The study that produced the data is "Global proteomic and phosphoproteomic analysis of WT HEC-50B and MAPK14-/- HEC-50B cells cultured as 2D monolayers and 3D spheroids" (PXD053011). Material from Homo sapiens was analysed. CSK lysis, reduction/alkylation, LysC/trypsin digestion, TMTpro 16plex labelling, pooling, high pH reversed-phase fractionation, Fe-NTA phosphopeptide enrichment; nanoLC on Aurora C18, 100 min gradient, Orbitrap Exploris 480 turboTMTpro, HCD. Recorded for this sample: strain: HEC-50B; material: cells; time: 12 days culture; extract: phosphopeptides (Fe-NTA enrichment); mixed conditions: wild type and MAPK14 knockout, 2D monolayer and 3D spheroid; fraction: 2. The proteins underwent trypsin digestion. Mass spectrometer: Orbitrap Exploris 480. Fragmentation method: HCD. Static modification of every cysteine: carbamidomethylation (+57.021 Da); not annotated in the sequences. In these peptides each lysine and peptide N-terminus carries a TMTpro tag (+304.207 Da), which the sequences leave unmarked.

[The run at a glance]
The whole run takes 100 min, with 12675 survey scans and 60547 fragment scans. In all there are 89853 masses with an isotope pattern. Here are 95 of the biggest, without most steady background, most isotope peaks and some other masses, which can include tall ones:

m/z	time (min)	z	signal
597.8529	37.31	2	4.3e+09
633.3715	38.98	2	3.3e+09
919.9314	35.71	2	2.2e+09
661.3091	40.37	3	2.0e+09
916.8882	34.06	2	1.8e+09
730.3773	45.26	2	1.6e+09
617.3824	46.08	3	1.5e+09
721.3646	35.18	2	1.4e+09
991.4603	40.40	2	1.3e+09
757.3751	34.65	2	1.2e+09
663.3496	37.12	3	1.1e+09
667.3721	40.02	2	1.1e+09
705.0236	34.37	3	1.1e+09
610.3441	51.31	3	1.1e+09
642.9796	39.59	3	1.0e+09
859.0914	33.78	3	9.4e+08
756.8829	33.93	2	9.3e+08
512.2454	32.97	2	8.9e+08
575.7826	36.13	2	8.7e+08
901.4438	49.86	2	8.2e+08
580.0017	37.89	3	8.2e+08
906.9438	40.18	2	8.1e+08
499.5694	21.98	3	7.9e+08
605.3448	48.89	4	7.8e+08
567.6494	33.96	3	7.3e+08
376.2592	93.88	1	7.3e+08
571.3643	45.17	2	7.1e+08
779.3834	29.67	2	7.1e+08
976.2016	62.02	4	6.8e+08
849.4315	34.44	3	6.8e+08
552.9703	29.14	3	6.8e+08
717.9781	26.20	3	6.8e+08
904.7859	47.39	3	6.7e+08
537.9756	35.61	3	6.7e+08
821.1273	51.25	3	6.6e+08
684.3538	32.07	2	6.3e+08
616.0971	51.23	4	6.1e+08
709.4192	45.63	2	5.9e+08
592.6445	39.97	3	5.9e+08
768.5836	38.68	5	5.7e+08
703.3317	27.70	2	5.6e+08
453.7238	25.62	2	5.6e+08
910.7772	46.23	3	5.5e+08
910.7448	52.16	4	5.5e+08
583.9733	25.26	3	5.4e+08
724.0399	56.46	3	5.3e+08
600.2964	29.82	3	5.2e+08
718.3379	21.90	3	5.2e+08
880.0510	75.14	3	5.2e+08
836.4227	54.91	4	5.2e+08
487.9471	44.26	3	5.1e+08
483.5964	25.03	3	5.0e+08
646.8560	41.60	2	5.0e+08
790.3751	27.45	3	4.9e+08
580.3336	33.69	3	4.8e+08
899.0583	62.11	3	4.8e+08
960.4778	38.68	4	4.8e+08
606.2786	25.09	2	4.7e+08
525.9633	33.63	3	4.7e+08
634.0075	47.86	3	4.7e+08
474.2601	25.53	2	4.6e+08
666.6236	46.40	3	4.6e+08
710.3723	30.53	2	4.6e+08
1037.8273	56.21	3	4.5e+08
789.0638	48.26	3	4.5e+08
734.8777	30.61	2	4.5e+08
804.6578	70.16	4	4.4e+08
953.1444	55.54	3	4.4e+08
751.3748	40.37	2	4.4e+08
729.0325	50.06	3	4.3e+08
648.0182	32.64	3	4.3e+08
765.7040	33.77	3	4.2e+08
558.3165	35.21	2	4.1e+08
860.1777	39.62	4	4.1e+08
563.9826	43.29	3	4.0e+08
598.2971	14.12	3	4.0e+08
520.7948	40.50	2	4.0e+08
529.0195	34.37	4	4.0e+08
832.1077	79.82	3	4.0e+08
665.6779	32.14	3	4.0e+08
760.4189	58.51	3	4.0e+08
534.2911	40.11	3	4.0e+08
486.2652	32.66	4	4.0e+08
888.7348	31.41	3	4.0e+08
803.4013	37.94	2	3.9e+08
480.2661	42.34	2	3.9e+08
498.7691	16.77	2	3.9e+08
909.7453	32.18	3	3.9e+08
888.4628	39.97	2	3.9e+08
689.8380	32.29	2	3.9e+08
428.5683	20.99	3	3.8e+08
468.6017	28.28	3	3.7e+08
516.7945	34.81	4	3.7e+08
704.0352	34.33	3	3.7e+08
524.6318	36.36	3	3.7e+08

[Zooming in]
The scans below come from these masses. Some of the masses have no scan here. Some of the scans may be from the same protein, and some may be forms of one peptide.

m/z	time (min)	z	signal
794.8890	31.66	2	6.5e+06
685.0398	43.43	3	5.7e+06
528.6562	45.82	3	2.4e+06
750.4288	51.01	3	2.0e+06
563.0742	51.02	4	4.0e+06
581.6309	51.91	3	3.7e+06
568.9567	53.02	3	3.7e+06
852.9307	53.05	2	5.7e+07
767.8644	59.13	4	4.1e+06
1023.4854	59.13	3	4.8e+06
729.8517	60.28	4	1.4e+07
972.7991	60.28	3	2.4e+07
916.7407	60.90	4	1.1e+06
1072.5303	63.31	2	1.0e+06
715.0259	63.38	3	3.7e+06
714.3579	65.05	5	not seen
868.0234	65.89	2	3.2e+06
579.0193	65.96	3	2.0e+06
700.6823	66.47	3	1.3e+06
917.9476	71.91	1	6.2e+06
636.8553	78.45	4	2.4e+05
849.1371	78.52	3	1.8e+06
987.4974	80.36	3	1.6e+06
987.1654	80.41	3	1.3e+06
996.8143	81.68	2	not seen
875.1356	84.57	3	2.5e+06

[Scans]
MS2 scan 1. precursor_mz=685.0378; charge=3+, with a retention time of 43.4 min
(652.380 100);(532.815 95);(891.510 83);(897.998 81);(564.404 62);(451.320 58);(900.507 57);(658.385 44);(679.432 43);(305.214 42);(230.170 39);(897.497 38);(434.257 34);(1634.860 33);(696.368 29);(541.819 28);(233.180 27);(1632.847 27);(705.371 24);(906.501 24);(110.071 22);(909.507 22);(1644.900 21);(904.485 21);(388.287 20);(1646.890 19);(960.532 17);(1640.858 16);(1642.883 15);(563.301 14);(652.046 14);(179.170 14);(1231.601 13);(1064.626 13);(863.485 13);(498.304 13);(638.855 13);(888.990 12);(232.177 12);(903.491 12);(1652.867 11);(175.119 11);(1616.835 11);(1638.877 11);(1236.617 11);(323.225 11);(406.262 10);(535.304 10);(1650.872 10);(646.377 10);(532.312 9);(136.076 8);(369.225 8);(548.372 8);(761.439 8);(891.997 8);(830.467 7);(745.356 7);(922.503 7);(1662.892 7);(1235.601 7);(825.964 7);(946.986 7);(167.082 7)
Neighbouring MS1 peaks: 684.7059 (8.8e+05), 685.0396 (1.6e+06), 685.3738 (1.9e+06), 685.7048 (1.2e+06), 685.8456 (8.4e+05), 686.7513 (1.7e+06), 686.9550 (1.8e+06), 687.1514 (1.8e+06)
Match: EEKS[Phospho]PDDLK 99%
From: M-phase phosphoprotein 8 (MPHOSPH8, Q99549)
Marked peaks: y1 +K = 451.320, y2 +L = 564.404, y3 +D = 679.432, y5 +PD = 891.510, b1 +E = 434.257, b2 +E = 563.301, b3²⁺ +K = 498.304, b7²⁺ = 745.356, y6-H3PO4 = 960.532, y8-H3PO4²⁺ = 761.439, b4-H3PO4 = 1064.626, b4-H3PO4²⁺ = 532.815, b6-H3PO4²⁺ = 638.855, b7-H3PO4²⁺ = 696.368, a1 = 406.262, a2 = 535.304, prec-H3PO4³⁺ = 652.380, intact tag = 305.214

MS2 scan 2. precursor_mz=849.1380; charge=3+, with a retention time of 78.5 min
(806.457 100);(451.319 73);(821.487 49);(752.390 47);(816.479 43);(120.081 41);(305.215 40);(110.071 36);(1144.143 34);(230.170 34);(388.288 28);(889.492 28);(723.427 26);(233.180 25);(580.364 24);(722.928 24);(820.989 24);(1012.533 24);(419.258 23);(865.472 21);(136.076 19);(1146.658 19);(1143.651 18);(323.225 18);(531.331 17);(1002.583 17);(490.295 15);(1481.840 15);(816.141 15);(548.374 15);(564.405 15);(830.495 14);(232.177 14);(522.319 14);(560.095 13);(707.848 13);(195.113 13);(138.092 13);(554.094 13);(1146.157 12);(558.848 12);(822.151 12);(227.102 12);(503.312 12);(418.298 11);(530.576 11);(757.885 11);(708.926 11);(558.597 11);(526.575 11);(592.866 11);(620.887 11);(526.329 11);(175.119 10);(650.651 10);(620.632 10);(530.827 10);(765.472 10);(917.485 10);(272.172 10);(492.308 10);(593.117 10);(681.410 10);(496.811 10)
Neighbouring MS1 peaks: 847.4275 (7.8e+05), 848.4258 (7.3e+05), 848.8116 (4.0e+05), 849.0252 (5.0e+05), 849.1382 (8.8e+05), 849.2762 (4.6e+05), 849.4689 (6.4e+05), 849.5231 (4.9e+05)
Match: NAFDLFKLT[Phospho]PEEK selected as M+1 99%
From: M-phase phosphoprotein 8 (MPHOSPH8, Q99549)
Marked peaks: y1 +K = 451.319, y2 +E = 580.364, y4 +PE = 806.457, b1 +N = 419.258, b2 +A = 490.295, b4 +FD = 752.390, b5 +L = 865.472, b6 +F = 1012.533, b7²⁺ +K = 722.928, y5-H3PO4 = 889.492, y6-H3PO4 = 1002.583, b9-H3PO4²⁺ = 820.989, prec-H3PO4³⁺ = 816.141, imm. F = 120.081, intact tag = 305.215, b7²⁺+i = 723.427, prec-H3PO4³⁺+i = 816.479, b9-H3PO4²⁺+i = 821.487

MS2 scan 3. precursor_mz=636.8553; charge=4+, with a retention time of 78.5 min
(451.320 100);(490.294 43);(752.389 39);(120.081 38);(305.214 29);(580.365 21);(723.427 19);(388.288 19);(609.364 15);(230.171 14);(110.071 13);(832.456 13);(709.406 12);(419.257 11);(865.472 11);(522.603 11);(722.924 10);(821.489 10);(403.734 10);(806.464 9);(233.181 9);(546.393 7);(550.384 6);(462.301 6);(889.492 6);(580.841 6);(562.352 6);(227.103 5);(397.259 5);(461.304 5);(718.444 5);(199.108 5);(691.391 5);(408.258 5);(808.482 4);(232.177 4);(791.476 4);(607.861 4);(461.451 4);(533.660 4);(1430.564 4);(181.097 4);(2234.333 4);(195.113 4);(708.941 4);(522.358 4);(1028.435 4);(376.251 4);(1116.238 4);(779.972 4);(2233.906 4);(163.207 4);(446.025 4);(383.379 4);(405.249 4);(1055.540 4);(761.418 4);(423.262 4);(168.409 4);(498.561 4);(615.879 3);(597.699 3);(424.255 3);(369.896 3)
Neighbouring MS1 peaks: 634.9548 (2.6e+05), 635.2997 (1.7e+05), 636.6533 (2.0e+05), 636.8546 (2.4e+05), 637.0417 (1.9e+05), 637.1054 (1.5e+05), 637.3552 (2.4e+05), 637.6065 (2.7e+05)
Match: NAFDLFKLT[Phospho]PEEK 99%
From: M-phase phosphoprotein 8 (MPHOSPH8, Q99549)
Marked peaks: y1 +K = 451.320, y2 +E = 580.365, y3 +E = 709.406, y4 +P = 806.464, y4²⁺ = 403.734, b1 +N = 419.257, b2 +A = 490.294, b4 +FD = 752.389, b5 +L = 865.472, b7²⁺ +FK = 722.924, y2-H2O = 562.352, y3-H2O = 691.391, y5-H3PO4 = 889.492, y8-H3PO4²⁺ = 791.476, a2 = 462.301, a3 = 609.364, internal PE-CO = 199.108, internal PE = 227.103, internal KL = 546.393, imm. F = 120.081, intact tag = 305.214

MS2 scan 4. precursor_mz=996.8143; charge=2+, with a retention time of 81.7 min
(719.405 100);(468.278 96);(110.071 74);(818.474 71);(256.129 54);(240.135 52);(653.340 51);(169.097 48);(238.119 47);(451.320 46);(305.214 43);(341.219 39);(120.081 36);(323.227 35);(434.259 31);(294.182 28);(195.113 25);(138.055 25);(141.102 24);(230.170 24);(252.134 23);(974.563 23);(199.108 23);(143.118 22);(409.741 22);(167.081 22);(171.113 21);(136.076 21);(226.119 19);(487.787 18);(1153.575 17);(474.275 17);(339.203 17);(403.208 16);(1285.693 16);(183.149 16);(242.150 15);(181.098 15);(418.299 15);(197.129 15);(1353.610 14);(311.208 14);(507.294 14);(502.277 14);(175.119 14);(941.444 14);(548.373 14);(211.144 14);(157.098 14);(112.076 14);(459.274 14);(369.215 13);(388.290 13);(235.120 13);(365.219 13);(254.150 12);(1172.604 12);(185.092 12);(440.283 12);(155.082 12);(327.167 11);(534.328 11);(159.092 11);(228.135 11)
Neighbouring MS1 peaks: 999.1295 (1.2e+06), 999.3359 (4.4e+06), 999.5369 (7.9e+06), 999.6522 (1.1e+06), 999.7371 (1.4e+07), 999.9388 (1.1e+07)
Match: unidentified

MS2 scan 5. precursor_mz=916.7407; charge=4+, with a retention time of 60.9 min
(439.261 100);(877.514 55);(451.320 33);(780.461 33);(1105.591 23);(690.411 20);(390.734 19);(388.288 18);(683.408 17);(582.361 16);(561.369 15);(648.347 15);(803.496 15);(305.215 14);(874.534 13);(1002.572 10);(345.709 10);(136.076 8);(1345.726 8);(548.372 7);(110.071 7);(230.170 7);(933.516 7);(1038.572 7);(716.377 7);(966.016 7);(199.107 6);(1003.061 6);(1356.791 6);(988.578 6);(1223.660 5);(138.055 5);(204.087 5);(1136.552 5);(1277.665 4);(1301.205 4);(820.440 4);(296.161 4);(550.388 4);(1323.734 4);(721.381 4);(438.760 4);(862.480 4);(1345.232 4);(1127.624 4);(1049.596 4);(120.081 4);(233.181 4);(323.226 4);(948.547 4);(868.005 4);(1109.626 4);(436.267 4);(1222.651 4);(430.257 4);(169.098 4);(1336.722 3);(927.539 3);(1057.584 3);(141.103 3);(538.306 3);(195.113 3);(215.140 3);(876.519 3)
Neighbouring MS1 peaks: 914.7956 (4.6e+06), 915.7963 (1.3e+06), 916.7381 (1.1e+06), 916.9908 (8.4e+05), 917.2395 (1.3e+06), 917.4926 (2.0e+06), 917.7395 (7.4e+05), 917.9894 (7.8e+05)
Match: unknown

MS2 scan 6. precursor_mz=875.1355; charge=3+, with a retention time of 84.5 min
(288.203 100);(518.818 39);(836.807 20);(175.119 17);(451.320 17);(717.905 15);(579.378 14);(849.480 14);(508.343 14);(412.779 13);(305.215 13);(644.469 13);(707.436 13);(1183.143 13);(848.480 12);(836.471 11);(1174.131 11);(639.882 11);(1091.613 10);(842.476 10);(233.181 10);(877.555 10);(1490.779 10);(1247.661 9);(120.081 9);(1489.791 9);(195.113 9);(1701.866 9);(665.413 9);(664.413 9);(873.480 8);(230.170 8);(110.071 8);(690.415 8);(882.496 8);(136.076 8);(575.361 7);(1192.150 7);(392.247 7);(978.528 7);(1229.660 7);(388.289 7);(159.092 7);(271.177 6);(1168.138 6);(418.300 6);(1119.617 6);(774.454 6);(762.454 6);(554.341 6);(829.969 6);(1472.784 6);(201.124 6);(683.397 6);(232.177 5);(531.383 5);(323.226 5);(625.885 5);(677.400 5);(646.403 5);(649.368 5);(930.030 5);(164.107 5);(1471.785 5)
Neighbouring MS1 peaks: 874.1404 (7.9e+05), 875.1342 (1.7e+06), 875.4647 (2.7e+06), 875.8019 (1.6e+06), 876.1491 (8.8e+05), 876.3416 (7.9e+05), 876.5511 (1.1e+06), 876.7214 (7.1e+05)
Match: SKPDLESS[Phospho]LESLVFDLR 90% / SKPDLES[Phospho]SLESLVFDLR 5%
From: M-phase phosphoprotein 8 (MPHOSPH8, Q99549)
Marked peaks (first sequence): y1 +R = 175.119, y2 +L = 288.203, y5 +VFD = 649.368, y6 +L = 762.454, y7 +S = 849.480, y8 +E = 978.528, y9 +L = 1091.613, b1 +S = 392.247, b2²⁺ +K = 412.779, b4²⁺ +PD = 518.818, b5²⁺ +L = 575.361, b6²⁺ +E = 639.882, b7²⁺ +S = 683.397, y2-NH3 = 271.177, y11-H3PO4 = 1247.661, y13-H3PO4 = 1489.791, y15-H3PO4 = 1701.866, b8-H3PO4²⁺ = 717.905, b9-H3PO4²⁺ = 774.454, b11-H3PO4²⁺ = 882.496, b15-H3PO4²⁺ = 1119.617, prec-H3PO4³⁺ = 842.476, internal SL = 201.124, imm. F = 120.081, intact tag = 305.215

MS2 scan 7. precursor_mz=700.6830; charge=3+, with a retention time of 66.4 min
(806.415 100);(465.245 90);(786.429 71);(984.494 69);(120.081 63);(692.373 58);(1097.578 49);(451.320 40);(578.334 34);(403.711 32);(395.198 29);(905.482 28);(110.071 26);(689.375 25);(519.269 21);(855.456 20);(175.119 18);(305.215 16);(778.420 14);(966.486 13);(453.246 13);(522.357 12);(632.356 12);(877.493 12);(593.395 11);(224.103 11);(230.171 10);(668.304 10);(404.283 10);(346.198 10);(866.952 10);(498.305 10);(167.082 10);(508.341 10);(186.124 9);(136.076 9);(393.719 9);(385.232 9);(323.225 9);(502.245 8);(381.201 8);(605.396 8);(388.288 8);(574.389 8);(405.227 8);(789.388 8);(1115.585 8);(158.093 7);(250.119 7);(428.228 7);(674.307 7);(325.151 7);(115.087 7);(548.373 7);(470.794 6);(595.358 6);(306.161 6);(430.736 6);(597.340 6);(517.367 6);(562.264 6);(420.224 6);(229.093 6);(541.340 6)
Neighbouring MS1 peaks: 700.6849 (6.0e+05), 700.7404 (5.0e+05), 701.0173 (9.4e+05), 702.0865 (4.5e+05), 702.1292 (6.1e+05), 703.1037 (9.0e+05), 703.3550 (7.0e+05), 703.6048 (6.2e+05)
Match: CLNNVIES[Phospho]PGLNVMR 99%
From: Band 4.1-like protein 5 (EPB41L5, Q9HCM4)
Marked peaks: y1 +R = 175.119, y2 +M = 306.161, y3 +V = 405.227, y4 +N = 519.269, y5 +L = 632.356, y6 +G = 689.375, y7 +P = 786.429, y7²⁺ = 393.719, b1 +C = 465.245, b2 +L = 578.334, b3 +N = 692.373, b4 +N = 806.415, b5 +V = 905.482, y1-NH3 = 158.093, y4-NH3 = 502.245, y8-H3PO4 = 855.456, y8-H3PO4²⁺ = 428.228, y9-H3PO4 = 984.494, y10-H3PO4 = 1097.578, b4-NH3 = 789.388, a4 = 778.420, a5 = 877.493, internal NN = 229.093, intact tag = 305.215

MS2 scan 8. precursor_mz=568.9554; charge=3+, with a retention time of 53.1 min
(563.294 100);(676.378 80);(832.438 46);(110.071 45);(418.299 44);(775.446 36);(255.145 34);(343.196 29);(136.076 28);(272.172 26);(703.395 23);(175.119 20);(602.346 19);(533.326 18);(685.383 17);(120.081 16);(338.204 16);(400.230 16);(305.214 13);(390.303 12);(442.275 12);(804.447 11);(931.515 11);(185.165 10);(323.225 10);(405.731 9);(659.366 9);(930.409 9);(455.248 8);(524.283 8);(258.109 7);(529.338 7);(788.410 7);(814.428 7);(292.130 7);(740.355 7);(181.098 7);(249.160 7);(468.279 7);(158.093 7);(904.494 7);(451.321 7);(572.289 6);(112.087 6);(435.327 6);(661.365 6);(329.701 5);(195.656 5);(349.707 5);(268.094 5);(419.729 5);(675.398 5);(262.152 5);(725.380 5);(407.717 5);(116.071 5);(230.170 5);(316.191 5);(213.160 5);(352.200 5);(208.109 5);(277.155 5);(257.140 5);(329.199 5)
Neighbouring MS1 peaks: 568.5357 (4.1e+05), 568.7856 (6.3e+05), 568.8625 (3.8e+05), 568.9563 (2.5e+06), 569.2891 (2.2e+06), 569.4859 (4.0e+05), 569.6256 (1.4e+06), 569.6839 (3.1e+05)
Match: IDS[Phospho]TEVIYQPR 85% / IDST[Phospho]EVIYQPR 10%
From: Serine/threonine-protein kinase STK11 (STK11, Q15831)
Marked peaks (first sequence): y1 +R = 175.119, y2 +P = 272.172, y3 +Q = 400.230, y4 +Y = 563.294, y5 +I = 676.378, y6 +V = 775.446, y7 +E = 904.494, b1 +I = 418.299, b2 +D = 533.326, b5 +S[Phospho]TE = 930.409, y1-NH3 = 158.093, y2-NH3 = 255.145, b3-H3PO4 = 602.346, b4-H3PO4 = 703.395, b5-H3PO4 = 832.438, b6-H3PO4 = 931.515, a1 = 390.303, internal VI-CO = 185.165, internal VI = 213.160, internal IY-CO = 249.160, internal IY = 277.155, internal YQ = 292.130, imm. R-NH3 = 112.087, imm. Y = 136.076, intact tag = 305.214

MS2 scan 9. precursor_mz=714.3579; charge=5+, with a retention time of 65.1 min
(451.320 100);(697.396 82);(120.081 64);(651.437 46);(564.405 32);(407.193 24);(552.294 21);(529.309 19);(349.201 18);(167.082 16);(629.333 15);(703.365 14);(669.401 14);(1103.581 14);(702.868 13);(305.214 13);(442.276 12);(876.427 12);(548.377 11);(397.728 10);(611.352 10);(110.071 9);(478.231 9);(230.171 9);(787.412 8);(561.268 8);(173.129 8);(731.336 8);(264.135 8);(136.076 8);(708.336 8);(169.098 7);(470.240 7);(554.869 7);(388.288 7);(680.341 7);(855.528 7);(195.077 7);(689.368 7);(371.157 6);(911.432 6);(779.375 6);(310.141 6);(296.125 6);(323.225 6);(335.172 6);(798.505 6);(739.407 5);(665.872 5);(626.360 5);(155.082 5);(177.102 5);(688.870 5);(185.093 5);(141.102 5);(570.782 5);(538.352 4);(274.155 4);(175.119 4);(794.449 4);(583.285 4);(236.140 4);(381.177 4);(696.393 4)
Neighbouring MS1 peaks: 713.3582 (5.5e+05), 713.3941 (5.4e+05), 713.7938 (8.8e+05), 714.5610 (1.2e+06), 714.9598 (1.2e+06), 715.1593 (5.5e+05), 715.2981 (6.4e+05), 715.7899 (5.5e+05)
Match: no peptide assigned

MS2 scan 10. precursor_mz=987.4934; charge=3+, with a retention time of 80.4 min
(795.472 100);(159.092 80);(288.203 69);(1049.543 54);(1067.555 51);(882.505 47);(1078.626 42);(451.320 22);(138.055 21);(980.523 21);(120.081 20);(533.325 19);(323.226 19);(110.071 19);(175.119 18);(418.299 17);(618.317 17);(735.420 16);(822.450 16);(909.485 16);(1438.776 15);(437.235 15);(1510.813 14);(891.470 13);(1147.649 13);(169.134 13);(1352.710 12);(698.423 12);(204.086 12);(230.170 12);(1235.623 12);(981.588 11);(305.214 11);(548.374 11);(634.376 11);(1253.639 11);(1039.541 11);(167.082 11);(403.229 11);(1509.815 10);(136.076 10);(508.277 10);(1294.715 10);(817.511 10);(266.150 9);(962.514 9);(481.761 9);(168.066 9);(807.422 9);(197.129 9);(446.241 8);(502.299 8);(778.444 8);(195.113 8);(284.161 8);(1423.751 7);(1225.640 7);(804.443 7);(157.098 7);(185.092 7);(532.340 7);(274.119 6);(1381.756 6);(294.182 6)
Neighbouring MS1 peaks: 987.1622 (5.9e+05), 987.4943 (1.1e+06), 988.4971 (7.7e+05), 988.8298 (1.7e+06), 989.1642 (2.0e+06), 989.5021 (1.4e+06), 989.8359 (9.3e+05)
Match: IDTTSSASWVAGSFS[Phospho]PVSPPVVDLR selected as M+1 98%
From: Inhibitor of Bruton tyrosine kinase (IBTK, Q9P2D0)
Marked peaks: y1 +R = 175.119, y2 +L = 288.203, y3 +D = 403.229, y4 +V = 502.299, y6 +PV = 698.423, y7 +P = 795.472, y8 +S = 882.505, y10 +PV = 1078.626, b1 +I = 418.299, b2 +D = 533.325, b3 +T = 634.376, b4 +T = 735.420, b5 +S = 822.450, b6 +S = 909.485, b7 +A = 980.523, b8 +S = 1067.555, b9 +W = 1253.639, b10 +V = 1352.710, b11 +A = 1423.751, y7-NH3 = 778.444, y11-H3PO4 = 1147.649, y12-H3PO4 = 1294.715, y13-H3PO4 = 1381.756, y14-H3PO4 = 1438.776, y15-H3PO4 = 1509.815, b5-H2O = 804.443, b6-H2O = 891.470, b7-H2O = 962.514, b8-H2O = 1049.543, b9-H2O = 1235.623, a9 = 1225.640, internal SP-CO = 157.098, internal SP-H2O = 167.082, internal PV-CO = 169.134, internal SP = 185.092, internal PP = 195.113, internal PV = 197.129, internal PVS-H2O = 266.150, internal SW = 274.119, internal PVS = 284.161, internal PPV = 294.182, internal PPVVD = 508.277, imm. F = 120.081, imm. W = 159.092, intact tag = 305.214, y15-H3PO4+i = 1510.813

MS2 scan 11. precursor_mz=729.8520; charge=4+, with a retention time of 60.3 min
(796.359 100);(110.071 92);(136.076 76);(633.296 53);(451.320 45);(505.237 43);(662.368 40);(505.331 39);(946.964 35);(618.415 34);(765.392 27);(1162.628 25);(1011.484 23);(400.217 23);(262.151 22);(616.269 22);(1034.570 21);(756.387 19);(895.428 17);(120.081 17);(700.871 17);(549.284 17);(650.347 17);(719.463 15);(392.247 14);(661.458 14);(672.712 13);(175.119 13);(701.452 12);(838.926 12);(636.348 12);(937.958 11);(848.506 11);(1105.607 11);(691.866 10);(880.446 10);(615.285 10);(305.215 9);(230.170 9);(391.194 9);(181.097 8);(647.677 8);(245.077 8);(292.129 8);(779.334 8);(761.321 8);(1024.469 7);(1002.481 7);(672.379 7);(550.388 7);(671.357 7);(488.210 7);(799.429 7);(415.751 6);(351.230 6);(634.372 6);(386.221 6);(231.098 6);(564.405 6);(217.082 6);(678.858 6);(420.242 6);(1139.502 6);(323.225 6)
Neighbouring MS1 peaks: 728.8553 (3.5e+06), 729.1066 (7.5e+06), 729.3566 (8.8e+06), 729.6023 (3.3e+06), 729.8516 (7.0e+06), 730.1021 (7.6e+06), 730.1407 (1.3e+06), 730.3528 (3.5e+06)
Match: SLLTEADAGHTEFTDEVYQNESR 99%
From: Myoferlin (MYOF, Q9NZM1)
Marked peaks: y1 +R = 175.119, y2 +S = 262.151, y3 +E = 391.194, y4 +N = 505.237, y5 +Q = 633.296, y6 +Y = 796.359, y7 +V = 895.428, y8 +E = 1024.469, y9 +D = 1139.502, b1 +S = 392.247, b2 +L = 505.331, b3 +L = 618.415, b4 +T = 719.463, b5 +E = 848.506, b7 +AD = 1034.570, b8 +A = 1105.607, b9 +G = 1162.628, b10²⁺ +H = 650.347, b11²⁺ +T = 700.871, b12²⁺ +E = 765.392, b13²⁺ +F = 838.926, b15²⁺ +TD = 946.964, b16²⁺ +E = 1011.484, y4-NH3 = 488.210, y5-H2O = 615.285, y5-NH3 = 616.269, y6-NH3 = 779.334, b4-H2O = 701.452, b11-H2O²⁺ = 691.866, b12-H2O²⁺ = 756.387, b14-H2O²⁺ = 880.446, b15-H2O²⁺ = 937.958, b16-H2O²⁺ = 1002.481, internal TD = 217.082, internal TE = 231.098, internal DE = 245.077, internal YQ = 292.129, imm. H = 110.071, imm. F = 120.081, imm. Y = 136.076, intact tag = 305.215

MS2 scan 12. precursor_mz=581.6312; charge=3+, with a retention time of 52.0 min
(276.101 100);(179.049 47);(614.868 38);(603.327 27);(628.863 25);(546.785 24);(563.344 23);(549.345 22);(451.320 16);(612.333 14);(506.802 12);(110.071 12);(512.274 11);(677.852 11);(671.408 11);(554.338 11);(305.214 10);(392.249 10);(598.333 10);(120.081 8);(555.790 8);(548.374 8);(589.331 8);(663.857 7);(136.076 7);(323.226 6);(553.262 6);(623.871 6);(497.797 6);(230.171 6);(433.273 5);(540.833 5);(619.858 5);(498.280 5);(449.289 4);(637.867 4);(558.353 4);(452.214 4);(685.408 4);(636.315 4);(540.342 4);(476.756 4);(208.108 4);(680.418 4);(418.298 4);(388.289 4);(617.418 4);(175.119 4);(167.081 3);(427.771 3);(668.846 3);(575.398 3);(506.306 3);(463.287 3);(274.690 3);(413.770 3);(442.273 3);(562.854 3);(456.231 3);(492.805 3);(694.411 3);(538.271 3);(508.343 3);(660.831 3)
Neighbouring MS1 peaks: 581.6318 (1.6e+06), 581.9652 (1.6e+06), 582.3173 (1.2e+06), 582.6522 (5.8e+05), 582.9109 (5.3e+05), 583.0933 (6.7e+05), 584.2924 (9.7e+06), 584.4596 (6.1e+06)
Match: RRPS[Phospho]AASLMLPC 99%
From: Isoform 2 of 6-phosphofructo-2-kinase/fructose-2,6-bisphosphatase 2 (PFKFB2, O60825-2)
Marked peaks: y1 +C = 179.049, y2 +P = 276.101, b2 +RR = 617.418, b5²⁺ +PS[Phospho]A = 476.756, b6²⁺ +A = 512.274, b7²⁺ +S = 555.790, b8²⁺ +L = 612.333, b9²⁺ +M = 677.852, b4-H3PO4²⁺ = 392.249, b5-H3PO4²⁺ = 427.771, b6-H3PO4²⁺ = 463.287, b7-H3PO4²⁺ = 506.802, b7-H2O²⁺ = 546.785, b8-H3PO4²⁺ = 563.344, b8-H2O²⁺ = 603.327, b9-H3PO4²⁺ = 628.863, b9-H2O²⁺ = 668.846, b10-H3PO4²⁺ = 685.408, intact tag = 305.214

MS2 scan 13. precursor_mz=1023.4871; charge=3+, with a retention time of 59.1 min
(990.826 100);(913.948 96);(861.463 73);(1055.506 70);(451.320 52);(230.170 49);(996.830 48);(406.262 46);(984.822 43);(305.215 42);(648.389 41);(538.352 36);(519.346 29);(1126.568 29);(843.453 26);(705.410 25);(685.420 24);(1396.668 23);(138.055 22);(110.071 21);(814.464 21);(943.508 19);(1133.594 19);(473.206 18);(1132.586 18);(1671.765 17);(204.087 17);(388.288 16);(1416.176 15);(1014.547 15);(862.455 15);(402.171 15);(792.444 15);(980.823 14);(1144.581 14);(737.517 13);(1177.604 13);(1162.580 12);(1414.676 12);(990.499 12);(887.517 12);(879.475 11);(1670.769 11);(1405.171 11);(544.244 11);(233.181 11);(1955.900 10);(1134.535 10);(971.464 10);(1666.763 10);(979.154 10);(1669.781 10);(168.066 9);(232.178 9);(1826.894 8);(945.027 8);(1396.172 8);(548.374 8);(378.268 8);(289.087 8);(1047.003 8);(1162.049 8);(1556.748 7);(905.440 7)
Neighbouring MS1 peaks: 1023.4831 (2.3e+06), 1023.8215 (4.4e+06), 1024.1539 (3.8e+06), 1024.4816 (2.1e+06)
Match: TIEGSS[Phospho]PADNRYSEYAEEFSK 99%
From: Phosphatidylinositol-3,5-bisphosphate 3-phosphatase MTMR6 (MTMR6, Q9Y217)
Marked peaks: y1 +K = 451.320, y2 +S = 538.352, y3 +F = 685.420, y4 +E = 814.464, y5 +E = 943.508, y6 +A = 1014.547, y7 +Y = 1177.604, y10 +YSE = 1556.748, y12 +NR = 1826.894, y12²⁺ = 913.948, y13²⁺ +D = 971.464, y15²⁺ +PA = 1055.506, b1 +T = 406.262, b2 +I = 519.346, b3 +E = 648.389, b4 +G = 705.410, b5 +S = 792.444, y12-NH3²⁺ = 905.440, y15-NH3²⁺ = 1047.003, y18-H3PO4²⁺ = 1162.049, b6-H3PO4 = 861.463, b9-H3PO4 = 1144.581, a1 = 378.268, prec-H3PO4³⁺ = 990.826, intact tag = 305.215

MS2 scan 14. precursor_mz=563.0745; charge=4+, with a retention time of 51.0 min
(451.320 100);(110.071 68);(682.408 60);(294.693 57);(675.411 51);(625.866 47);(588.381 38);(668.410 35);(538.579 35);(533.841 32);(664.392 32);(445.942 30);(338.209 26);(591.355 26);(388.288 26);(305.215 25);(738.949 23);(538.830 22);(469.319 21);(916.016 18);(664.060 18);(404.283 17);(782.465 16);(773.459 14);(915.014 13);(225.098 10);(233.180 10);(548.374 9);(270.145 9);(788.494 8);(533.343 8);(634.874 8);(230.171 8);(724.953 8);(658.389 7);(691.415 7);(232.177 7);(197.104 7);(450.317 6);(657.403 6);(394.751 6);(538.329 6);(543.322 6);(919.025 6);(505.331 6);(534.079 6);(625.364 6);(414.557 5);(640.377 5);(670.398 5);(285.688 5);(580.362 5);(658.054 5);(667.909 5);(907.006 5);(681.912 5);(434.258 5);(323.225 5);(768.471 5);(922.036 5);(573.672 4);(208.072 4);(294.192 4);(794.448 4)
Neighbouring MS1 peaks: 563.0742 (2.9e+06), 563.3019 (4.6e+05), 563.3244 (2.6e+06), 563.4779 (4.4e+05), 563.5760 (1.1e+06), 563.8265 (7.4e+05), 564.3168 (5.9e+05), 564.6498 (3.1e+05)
Match: VTKEDS[Phospho]LLSHK 99%
From: Band 4.1-like protein 5 (EPB41L5, Q9HCM4)
Marked peaks: y1 +K = 451.320, y2 +H = 588.381, y2²⁺ = 294.693, y3 +S = 675.411, y3²⁺ = 338.209, y4 +L = 788.494, y4²⁺ = 394.751, b1 +V = 404.283, b2 +T = 505.331, b3²⁺ +K = 469.319, b4²⁺ +E = 533.841, b5²⁺ +D = 591.355, y3-H2O = 657.403, y3-NH3 = 658.389, y7-H3PO4²⁺ = 543.322, b6-H3PO4²⁺ = 625.866, b7-H3PO4²⁺ = 682.408, b8-H3PO4²⁺ = 738.949, b9-H3PO4²⁺ = 782.465, prec-H3PO4⁴⁺ = 538.579, internal SH-CO = 197.104, internal SH = 225.098, imm. H = 110.071, intact tag = 305.215, prec-H3PO4⁴⁺+i = 538.830

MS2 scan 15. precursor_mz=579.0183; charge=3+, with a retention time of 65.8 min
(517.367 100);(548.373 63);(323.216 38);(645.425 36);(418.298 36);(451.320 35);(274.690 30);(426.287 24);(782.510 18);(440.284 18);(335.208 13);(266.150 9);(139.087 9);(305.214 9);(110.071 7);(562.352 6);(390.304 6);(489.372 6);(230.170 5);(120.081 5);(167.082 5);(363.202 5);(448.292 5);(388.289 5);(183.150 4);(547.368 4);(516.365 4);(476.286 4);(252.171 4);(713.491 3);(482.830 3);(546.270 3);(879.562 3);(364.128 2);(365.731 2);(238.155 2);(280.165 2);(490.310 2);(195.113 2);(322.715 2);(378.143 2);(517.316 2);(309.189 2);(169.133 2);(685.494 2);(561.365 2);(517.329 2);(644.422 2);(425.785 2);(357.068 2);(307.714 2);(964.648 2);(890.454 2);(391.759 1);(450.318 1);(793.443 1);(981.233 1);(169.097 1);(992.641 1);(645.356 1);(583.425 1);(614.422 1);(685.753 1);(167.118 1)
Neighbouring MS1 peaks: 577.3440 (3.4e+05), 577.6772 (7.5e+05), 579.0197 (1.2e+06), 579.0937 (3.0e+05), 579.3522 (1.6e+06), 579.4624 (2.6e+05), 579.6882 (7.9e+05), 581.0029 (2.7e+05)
Match: LVPVS[Phospho]PLPPK 99%
From: Adenylyltransferase and sulfurtransferase MOCS3 (MOCS3, O95396)
Marked peaks: y1 +K = 451.320, y2 +P = 548.373, y2²⁺ = 274.690, y3 +P = 645.425, y3²⁺ = 323.216, b1 +L = 418.298, b2 +V = 517.367, b3 +P = 614.422, b4 +V = 713.491, b5-H3PO4 = 782.510, b6-H3PO4 = 879.562, b7-H3PO4 = 992.641, a1 = 390.304, a2 = 489.372, a4 = 685.494, internal PP-CO = 167.118, internal PP = 195.113, internal PVS[Phospho] = 364.128, internal S[Phospho]PL = 378.143, intact tag = 305.214

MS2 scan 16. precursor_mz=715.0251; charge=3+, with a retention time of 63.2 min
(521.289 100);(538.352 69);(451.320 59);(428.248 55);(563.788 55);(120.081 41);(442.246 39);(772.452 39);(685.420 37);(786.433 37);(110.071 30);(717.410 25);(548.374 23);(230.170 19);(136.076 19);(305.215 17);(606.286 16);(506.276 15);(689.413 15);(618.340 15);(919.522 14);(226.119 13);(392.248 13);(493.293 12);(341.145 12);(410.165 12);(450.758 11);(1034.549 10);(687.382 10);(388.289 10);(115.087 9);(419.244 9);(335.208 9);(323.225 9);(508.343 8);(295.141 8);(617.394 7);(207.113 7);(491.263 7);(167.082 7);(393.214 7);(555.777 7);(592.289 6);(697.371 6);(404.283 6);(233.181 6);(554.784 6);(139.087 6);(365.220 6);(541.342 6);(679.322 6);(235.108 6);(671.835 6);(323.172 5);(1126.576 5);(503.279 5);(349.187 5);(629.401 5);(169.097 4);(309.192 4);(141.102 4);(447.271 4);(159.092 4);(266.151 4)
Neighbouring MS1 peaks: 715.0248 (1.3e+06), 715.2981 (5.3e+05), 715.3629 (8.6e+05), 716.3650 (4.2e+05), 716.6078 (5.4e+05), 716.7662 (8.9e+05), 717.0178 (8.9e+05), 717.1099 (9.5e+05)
Match: SEPVS[Phospho]PQDFSFSK 99%
From: Nuclear receptor-interacting protein 1 (NRIP1, P48552)
Marked peaks: y1 +K = 451.320, y2 +S = 538.352, y3 +F = 685.420, y4 +S = 772.452, y5 +F = 919.522, y6 +D = 1034.549, b1 +S = 392.248, b2 +E = 521.289, b3 +P = 618.340, b4 +V = 717.410, b2-H2O = 503.279, b5-H3PO4 = 786.433, b8-H3PO4 = 1126.576, a2 = 493.293, a4 = 689.413, internal FS-CO = 207.113, internal PQ = 226.119, internal FS = 235.108, internal PQD = 341.145, imm. F = 120.081, intact tag = 305.215

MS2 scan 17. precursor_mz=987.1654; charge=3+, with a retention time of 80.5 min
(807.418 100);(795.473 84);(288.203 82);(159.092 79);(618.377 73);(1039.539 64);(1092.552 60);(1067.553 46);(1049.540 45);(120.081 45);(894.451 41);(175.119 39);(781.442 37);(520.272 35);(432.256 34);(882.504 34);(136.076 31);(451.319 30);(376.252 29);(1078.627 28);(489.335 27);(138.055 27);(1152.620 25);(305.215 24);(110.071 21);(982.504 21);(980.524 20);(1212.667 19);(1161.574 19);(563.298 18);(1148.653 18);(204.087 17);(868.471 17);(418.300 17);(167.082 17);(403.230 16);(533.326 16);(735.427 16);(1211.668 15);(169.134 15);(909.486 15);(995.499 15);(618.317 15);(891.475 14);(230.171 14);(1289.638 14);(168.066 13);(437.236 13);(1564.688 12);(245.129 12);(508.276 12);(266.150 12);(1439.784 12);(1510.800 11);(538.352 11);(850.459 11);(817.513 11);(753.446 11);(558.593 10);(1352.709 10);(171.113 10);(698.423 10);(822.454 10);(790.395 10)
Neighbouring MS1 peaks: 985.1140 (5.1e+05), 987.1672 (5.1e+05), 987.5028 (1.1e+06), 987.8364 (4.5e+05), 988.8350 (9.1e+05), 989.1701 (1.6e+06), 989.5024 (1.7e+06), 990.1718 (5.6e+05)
Match: IDTTSSASWVAGSFS[Phospho]PVSPPVVDLR 85% / IDTTSSASWVAGS[Phospho]FSPVSPPVVDLR 15%
From: Inhibitor of Bruton tyrosine kinase (IBTK, Q9P2D0)
Marked peaks (first sequence): y1 +R = 175.119, y2 +L = 288.203, y3 +D = 403.230, y6 +PVV = 698.423, y7 +P = 795.473, y8 +S = 882.504, y10 +PV = 1078.627, b1 +I = 418.300, b2 +D = 533.326, b4 +TT = 735.427, b5 +S = 822.454, b6 +S = 909.486, b7 +A = 980.524, b8 +S = 1067.553, b10 +WV = 1352.709, b6-H2O = 891.475, b8-H2O = 1049.540, internal PPVVD = 508.276, imm. F = 120.081, imm. W = 159.092, intact tag = 305.215

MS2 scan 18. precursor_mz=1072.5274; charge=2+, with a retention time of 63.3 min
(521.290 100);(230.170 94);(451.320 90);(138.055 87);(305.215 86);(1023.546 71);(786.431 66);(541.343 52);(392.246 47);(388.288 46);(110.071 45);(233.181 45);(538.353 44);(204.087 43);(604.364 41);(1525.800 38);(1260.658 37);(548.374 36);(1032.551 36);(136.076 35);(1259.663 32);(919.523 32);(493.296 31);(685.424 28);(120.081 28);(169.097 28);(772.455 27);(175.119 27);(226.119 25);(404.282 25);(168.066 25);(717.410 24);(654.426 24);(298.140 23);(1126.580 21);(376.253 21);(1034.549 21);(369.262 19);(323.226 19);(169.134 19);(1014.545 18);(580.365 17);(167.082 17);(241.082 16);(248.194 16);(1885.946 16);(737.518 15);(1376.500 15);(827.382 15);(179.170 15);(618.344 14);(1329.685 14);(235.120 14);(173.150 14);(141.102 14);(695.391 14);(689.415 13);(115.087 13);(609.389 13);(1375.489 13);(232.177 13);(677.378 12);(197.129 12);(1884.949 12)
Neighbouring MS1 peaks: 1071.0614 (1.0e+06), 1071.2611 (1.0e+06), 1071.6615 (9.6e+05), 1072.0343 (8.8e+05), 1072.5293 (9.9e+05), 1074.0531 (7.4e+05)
Compared with scan 16, this peptide measures about 0.99 Da heavier. Shared peaks include that scan's b3, b4, y1, y2, y3, y4, y5 and y6.
Match: SEPVS[Phospho]PQ[Deamidated]DFSFSK 75% / SEPVS[Phospho]PQDFSFSK selected as M+1 15%
From: Nuclear receptor-interacting protein 1 (NRIP1, P48552)
Marked peaks (first sequence): y1 +K = 451.320, y2 +S = 538.353, y3 +F = 685.424, y4 +S = 772.455, y5 +F = 919.523, y6 +D = 1034.549, b1 +S = 392.246, b2 +E = 521.290, b3 +P = 618.344, b4 +V = 717.410, y11-H3PO4 = 1525.800, b5-H3PO4 = 786.431, a2 = 493.296, a4 = 689.415, prec-H3PO4²⁺ = 1023.546, imm. F = 120.081, intact tag = 305.215

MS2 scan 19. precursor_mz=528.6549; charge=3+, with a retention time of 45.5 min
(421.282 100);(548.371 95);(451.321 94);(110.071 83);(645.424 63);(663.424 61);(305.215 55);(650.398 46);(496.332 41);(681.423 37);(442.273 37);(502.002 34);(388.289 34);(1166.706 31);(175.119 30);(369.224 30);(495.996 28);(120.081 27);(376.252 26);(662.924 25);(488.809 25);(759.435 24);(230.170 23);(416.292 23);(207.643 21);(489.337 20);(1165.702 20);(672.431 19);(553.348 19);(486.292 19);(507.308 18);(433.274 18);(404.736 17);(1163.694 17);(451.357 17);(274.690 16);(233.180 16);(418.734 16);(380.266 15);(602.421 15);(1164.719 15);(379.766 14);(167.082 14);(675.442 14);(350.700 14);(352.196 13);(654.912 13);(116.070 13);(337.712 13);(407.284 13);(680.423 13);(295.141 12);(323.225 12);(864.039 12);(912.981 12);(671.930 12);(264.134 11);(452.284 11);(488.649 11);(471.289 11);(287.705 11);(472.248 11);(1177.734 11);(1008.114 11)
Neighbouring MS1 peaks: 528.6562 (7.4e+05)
Match: AIIRT[Phospho]PPK 99%
From: Microtubule-associated protein 2 (MAP2, P11137)
Marked peaks: y1 +K = 451.321, y2 +P = 548.371, y2²⁺ = 274.690, y3 +P = 645.424, b1 +A = 376.252, b2 +I = 489.337, b3 +I = 602.421, b4²⁺ +R = 379.766, b5-H3PO4²⁺ = 421.282, prec-H3PO4³⁺ = 495.996, intact tag = 305.215, prec-H3PO4³⁺+i = 496.332

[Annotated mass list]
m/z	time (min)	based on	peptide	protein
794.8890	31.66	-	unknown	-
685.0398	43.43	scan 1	EEKS[Phospho]PDDLK	MPHOSPH8
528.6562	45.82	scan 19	AIIRT[Phospho]PPK	MAP2
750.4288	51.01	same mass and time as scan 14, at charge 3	VTKEDS[Phospho]LLSHK	EPB41L5
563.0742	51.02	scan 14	VTKEDS[Phospho]LLSHK	EPB41L5
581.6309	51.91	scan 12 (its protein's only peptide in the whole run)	RRPS[Phospho]AASLMLPC	PFKFB2 (rests on one peptide)
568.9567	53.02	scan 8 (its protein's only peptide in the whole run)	IDS[Phospho]TEVIYQPR (site uncertain)	STK11 (rests on one peptide)
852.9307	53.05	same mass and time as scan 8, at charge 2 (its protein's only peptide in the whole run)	IDS[Phospho]TEVIYQPR (site uncertain)	STK11 (rests on one peptide)
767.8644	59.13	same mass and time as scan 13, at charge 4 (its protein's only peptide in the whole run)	TIEGSS[Phospho]PADNRYSEYAEEFSK	MTMR6 (rests on one peptide)
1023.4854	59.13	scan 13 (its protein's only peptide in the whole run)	TIEGSS[Phospho]PADNRYSEYAEEFSK	MTMR6 (rests on one peptide)
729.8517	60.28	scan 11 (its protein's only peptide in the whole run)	SLLTEADAGHTEFTDEVYQNESR	MYOF (rests on one peptide)
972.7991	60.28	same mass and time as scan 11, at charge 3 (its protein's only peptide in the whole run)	SLLTEADAGHTEFTDEVYQNESR	MYOF (rests on one peptide)
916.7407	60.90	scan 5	unknown	-
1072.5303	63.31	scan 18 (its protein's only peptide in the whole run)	SEPVS[Phospho]PQ[Deamidated]DFSFSK (uncertain)	NRIP1 (rests on one peptide)
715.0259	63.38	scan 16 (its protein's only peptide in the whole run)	SEPVS[Phospho]PQDFSFSK	NRIP1 (rests on one peptide)
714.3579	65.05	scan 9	unknown	-
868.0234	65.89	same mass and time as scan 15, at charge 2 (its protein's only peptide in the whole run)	LVPVS[Phospho]PLPPK	MOCS3 (rests on one peptide)
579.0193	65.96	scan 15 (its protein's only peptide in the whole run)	LVPVS[Phospho]PLPPK	MOCS3 (rests on one peptide)
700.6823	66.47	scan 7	CLNNVIES[Phospho]PGLNVMR	EPB41L5
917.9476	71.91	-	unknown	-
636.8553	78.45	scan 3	NAFDLFKLT[Phospho]PEEK	MPHOSPH8
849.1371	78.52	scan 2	NAFDLFKLT[Phospho]PEEK selected as M+1	MPHOSPH8
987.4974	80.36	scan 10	IDTTSSASWVAGSFS[Phospho]PVSPPVVDLR selected as M+1	IBTK
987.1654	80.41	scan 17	IDTTSSASWVAGSFS[Phospho]PVSPPVVDLR (site uncertain)	IBTK
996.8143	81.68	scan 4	unknown	-
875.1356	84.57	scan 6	SKPDLESS[Phospho]LESLVFDLR (site uncertain)	MPHOSPH8

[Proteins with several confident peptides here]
- Scans 1, 2, 3 and 6: 3 peptides of M-phase phosphoprotein 8 (MPHOSPH8, Q99549). These scans cover residues 161-169, 182-198 and 446-458 of its 860 residues.
- Scans 7 and 14: 2 peptides of Band 4.1-like protein 5 (EPB41L5, Q9HCM4). These scans cover residues 543-557 and 577-587 of its 733 residues.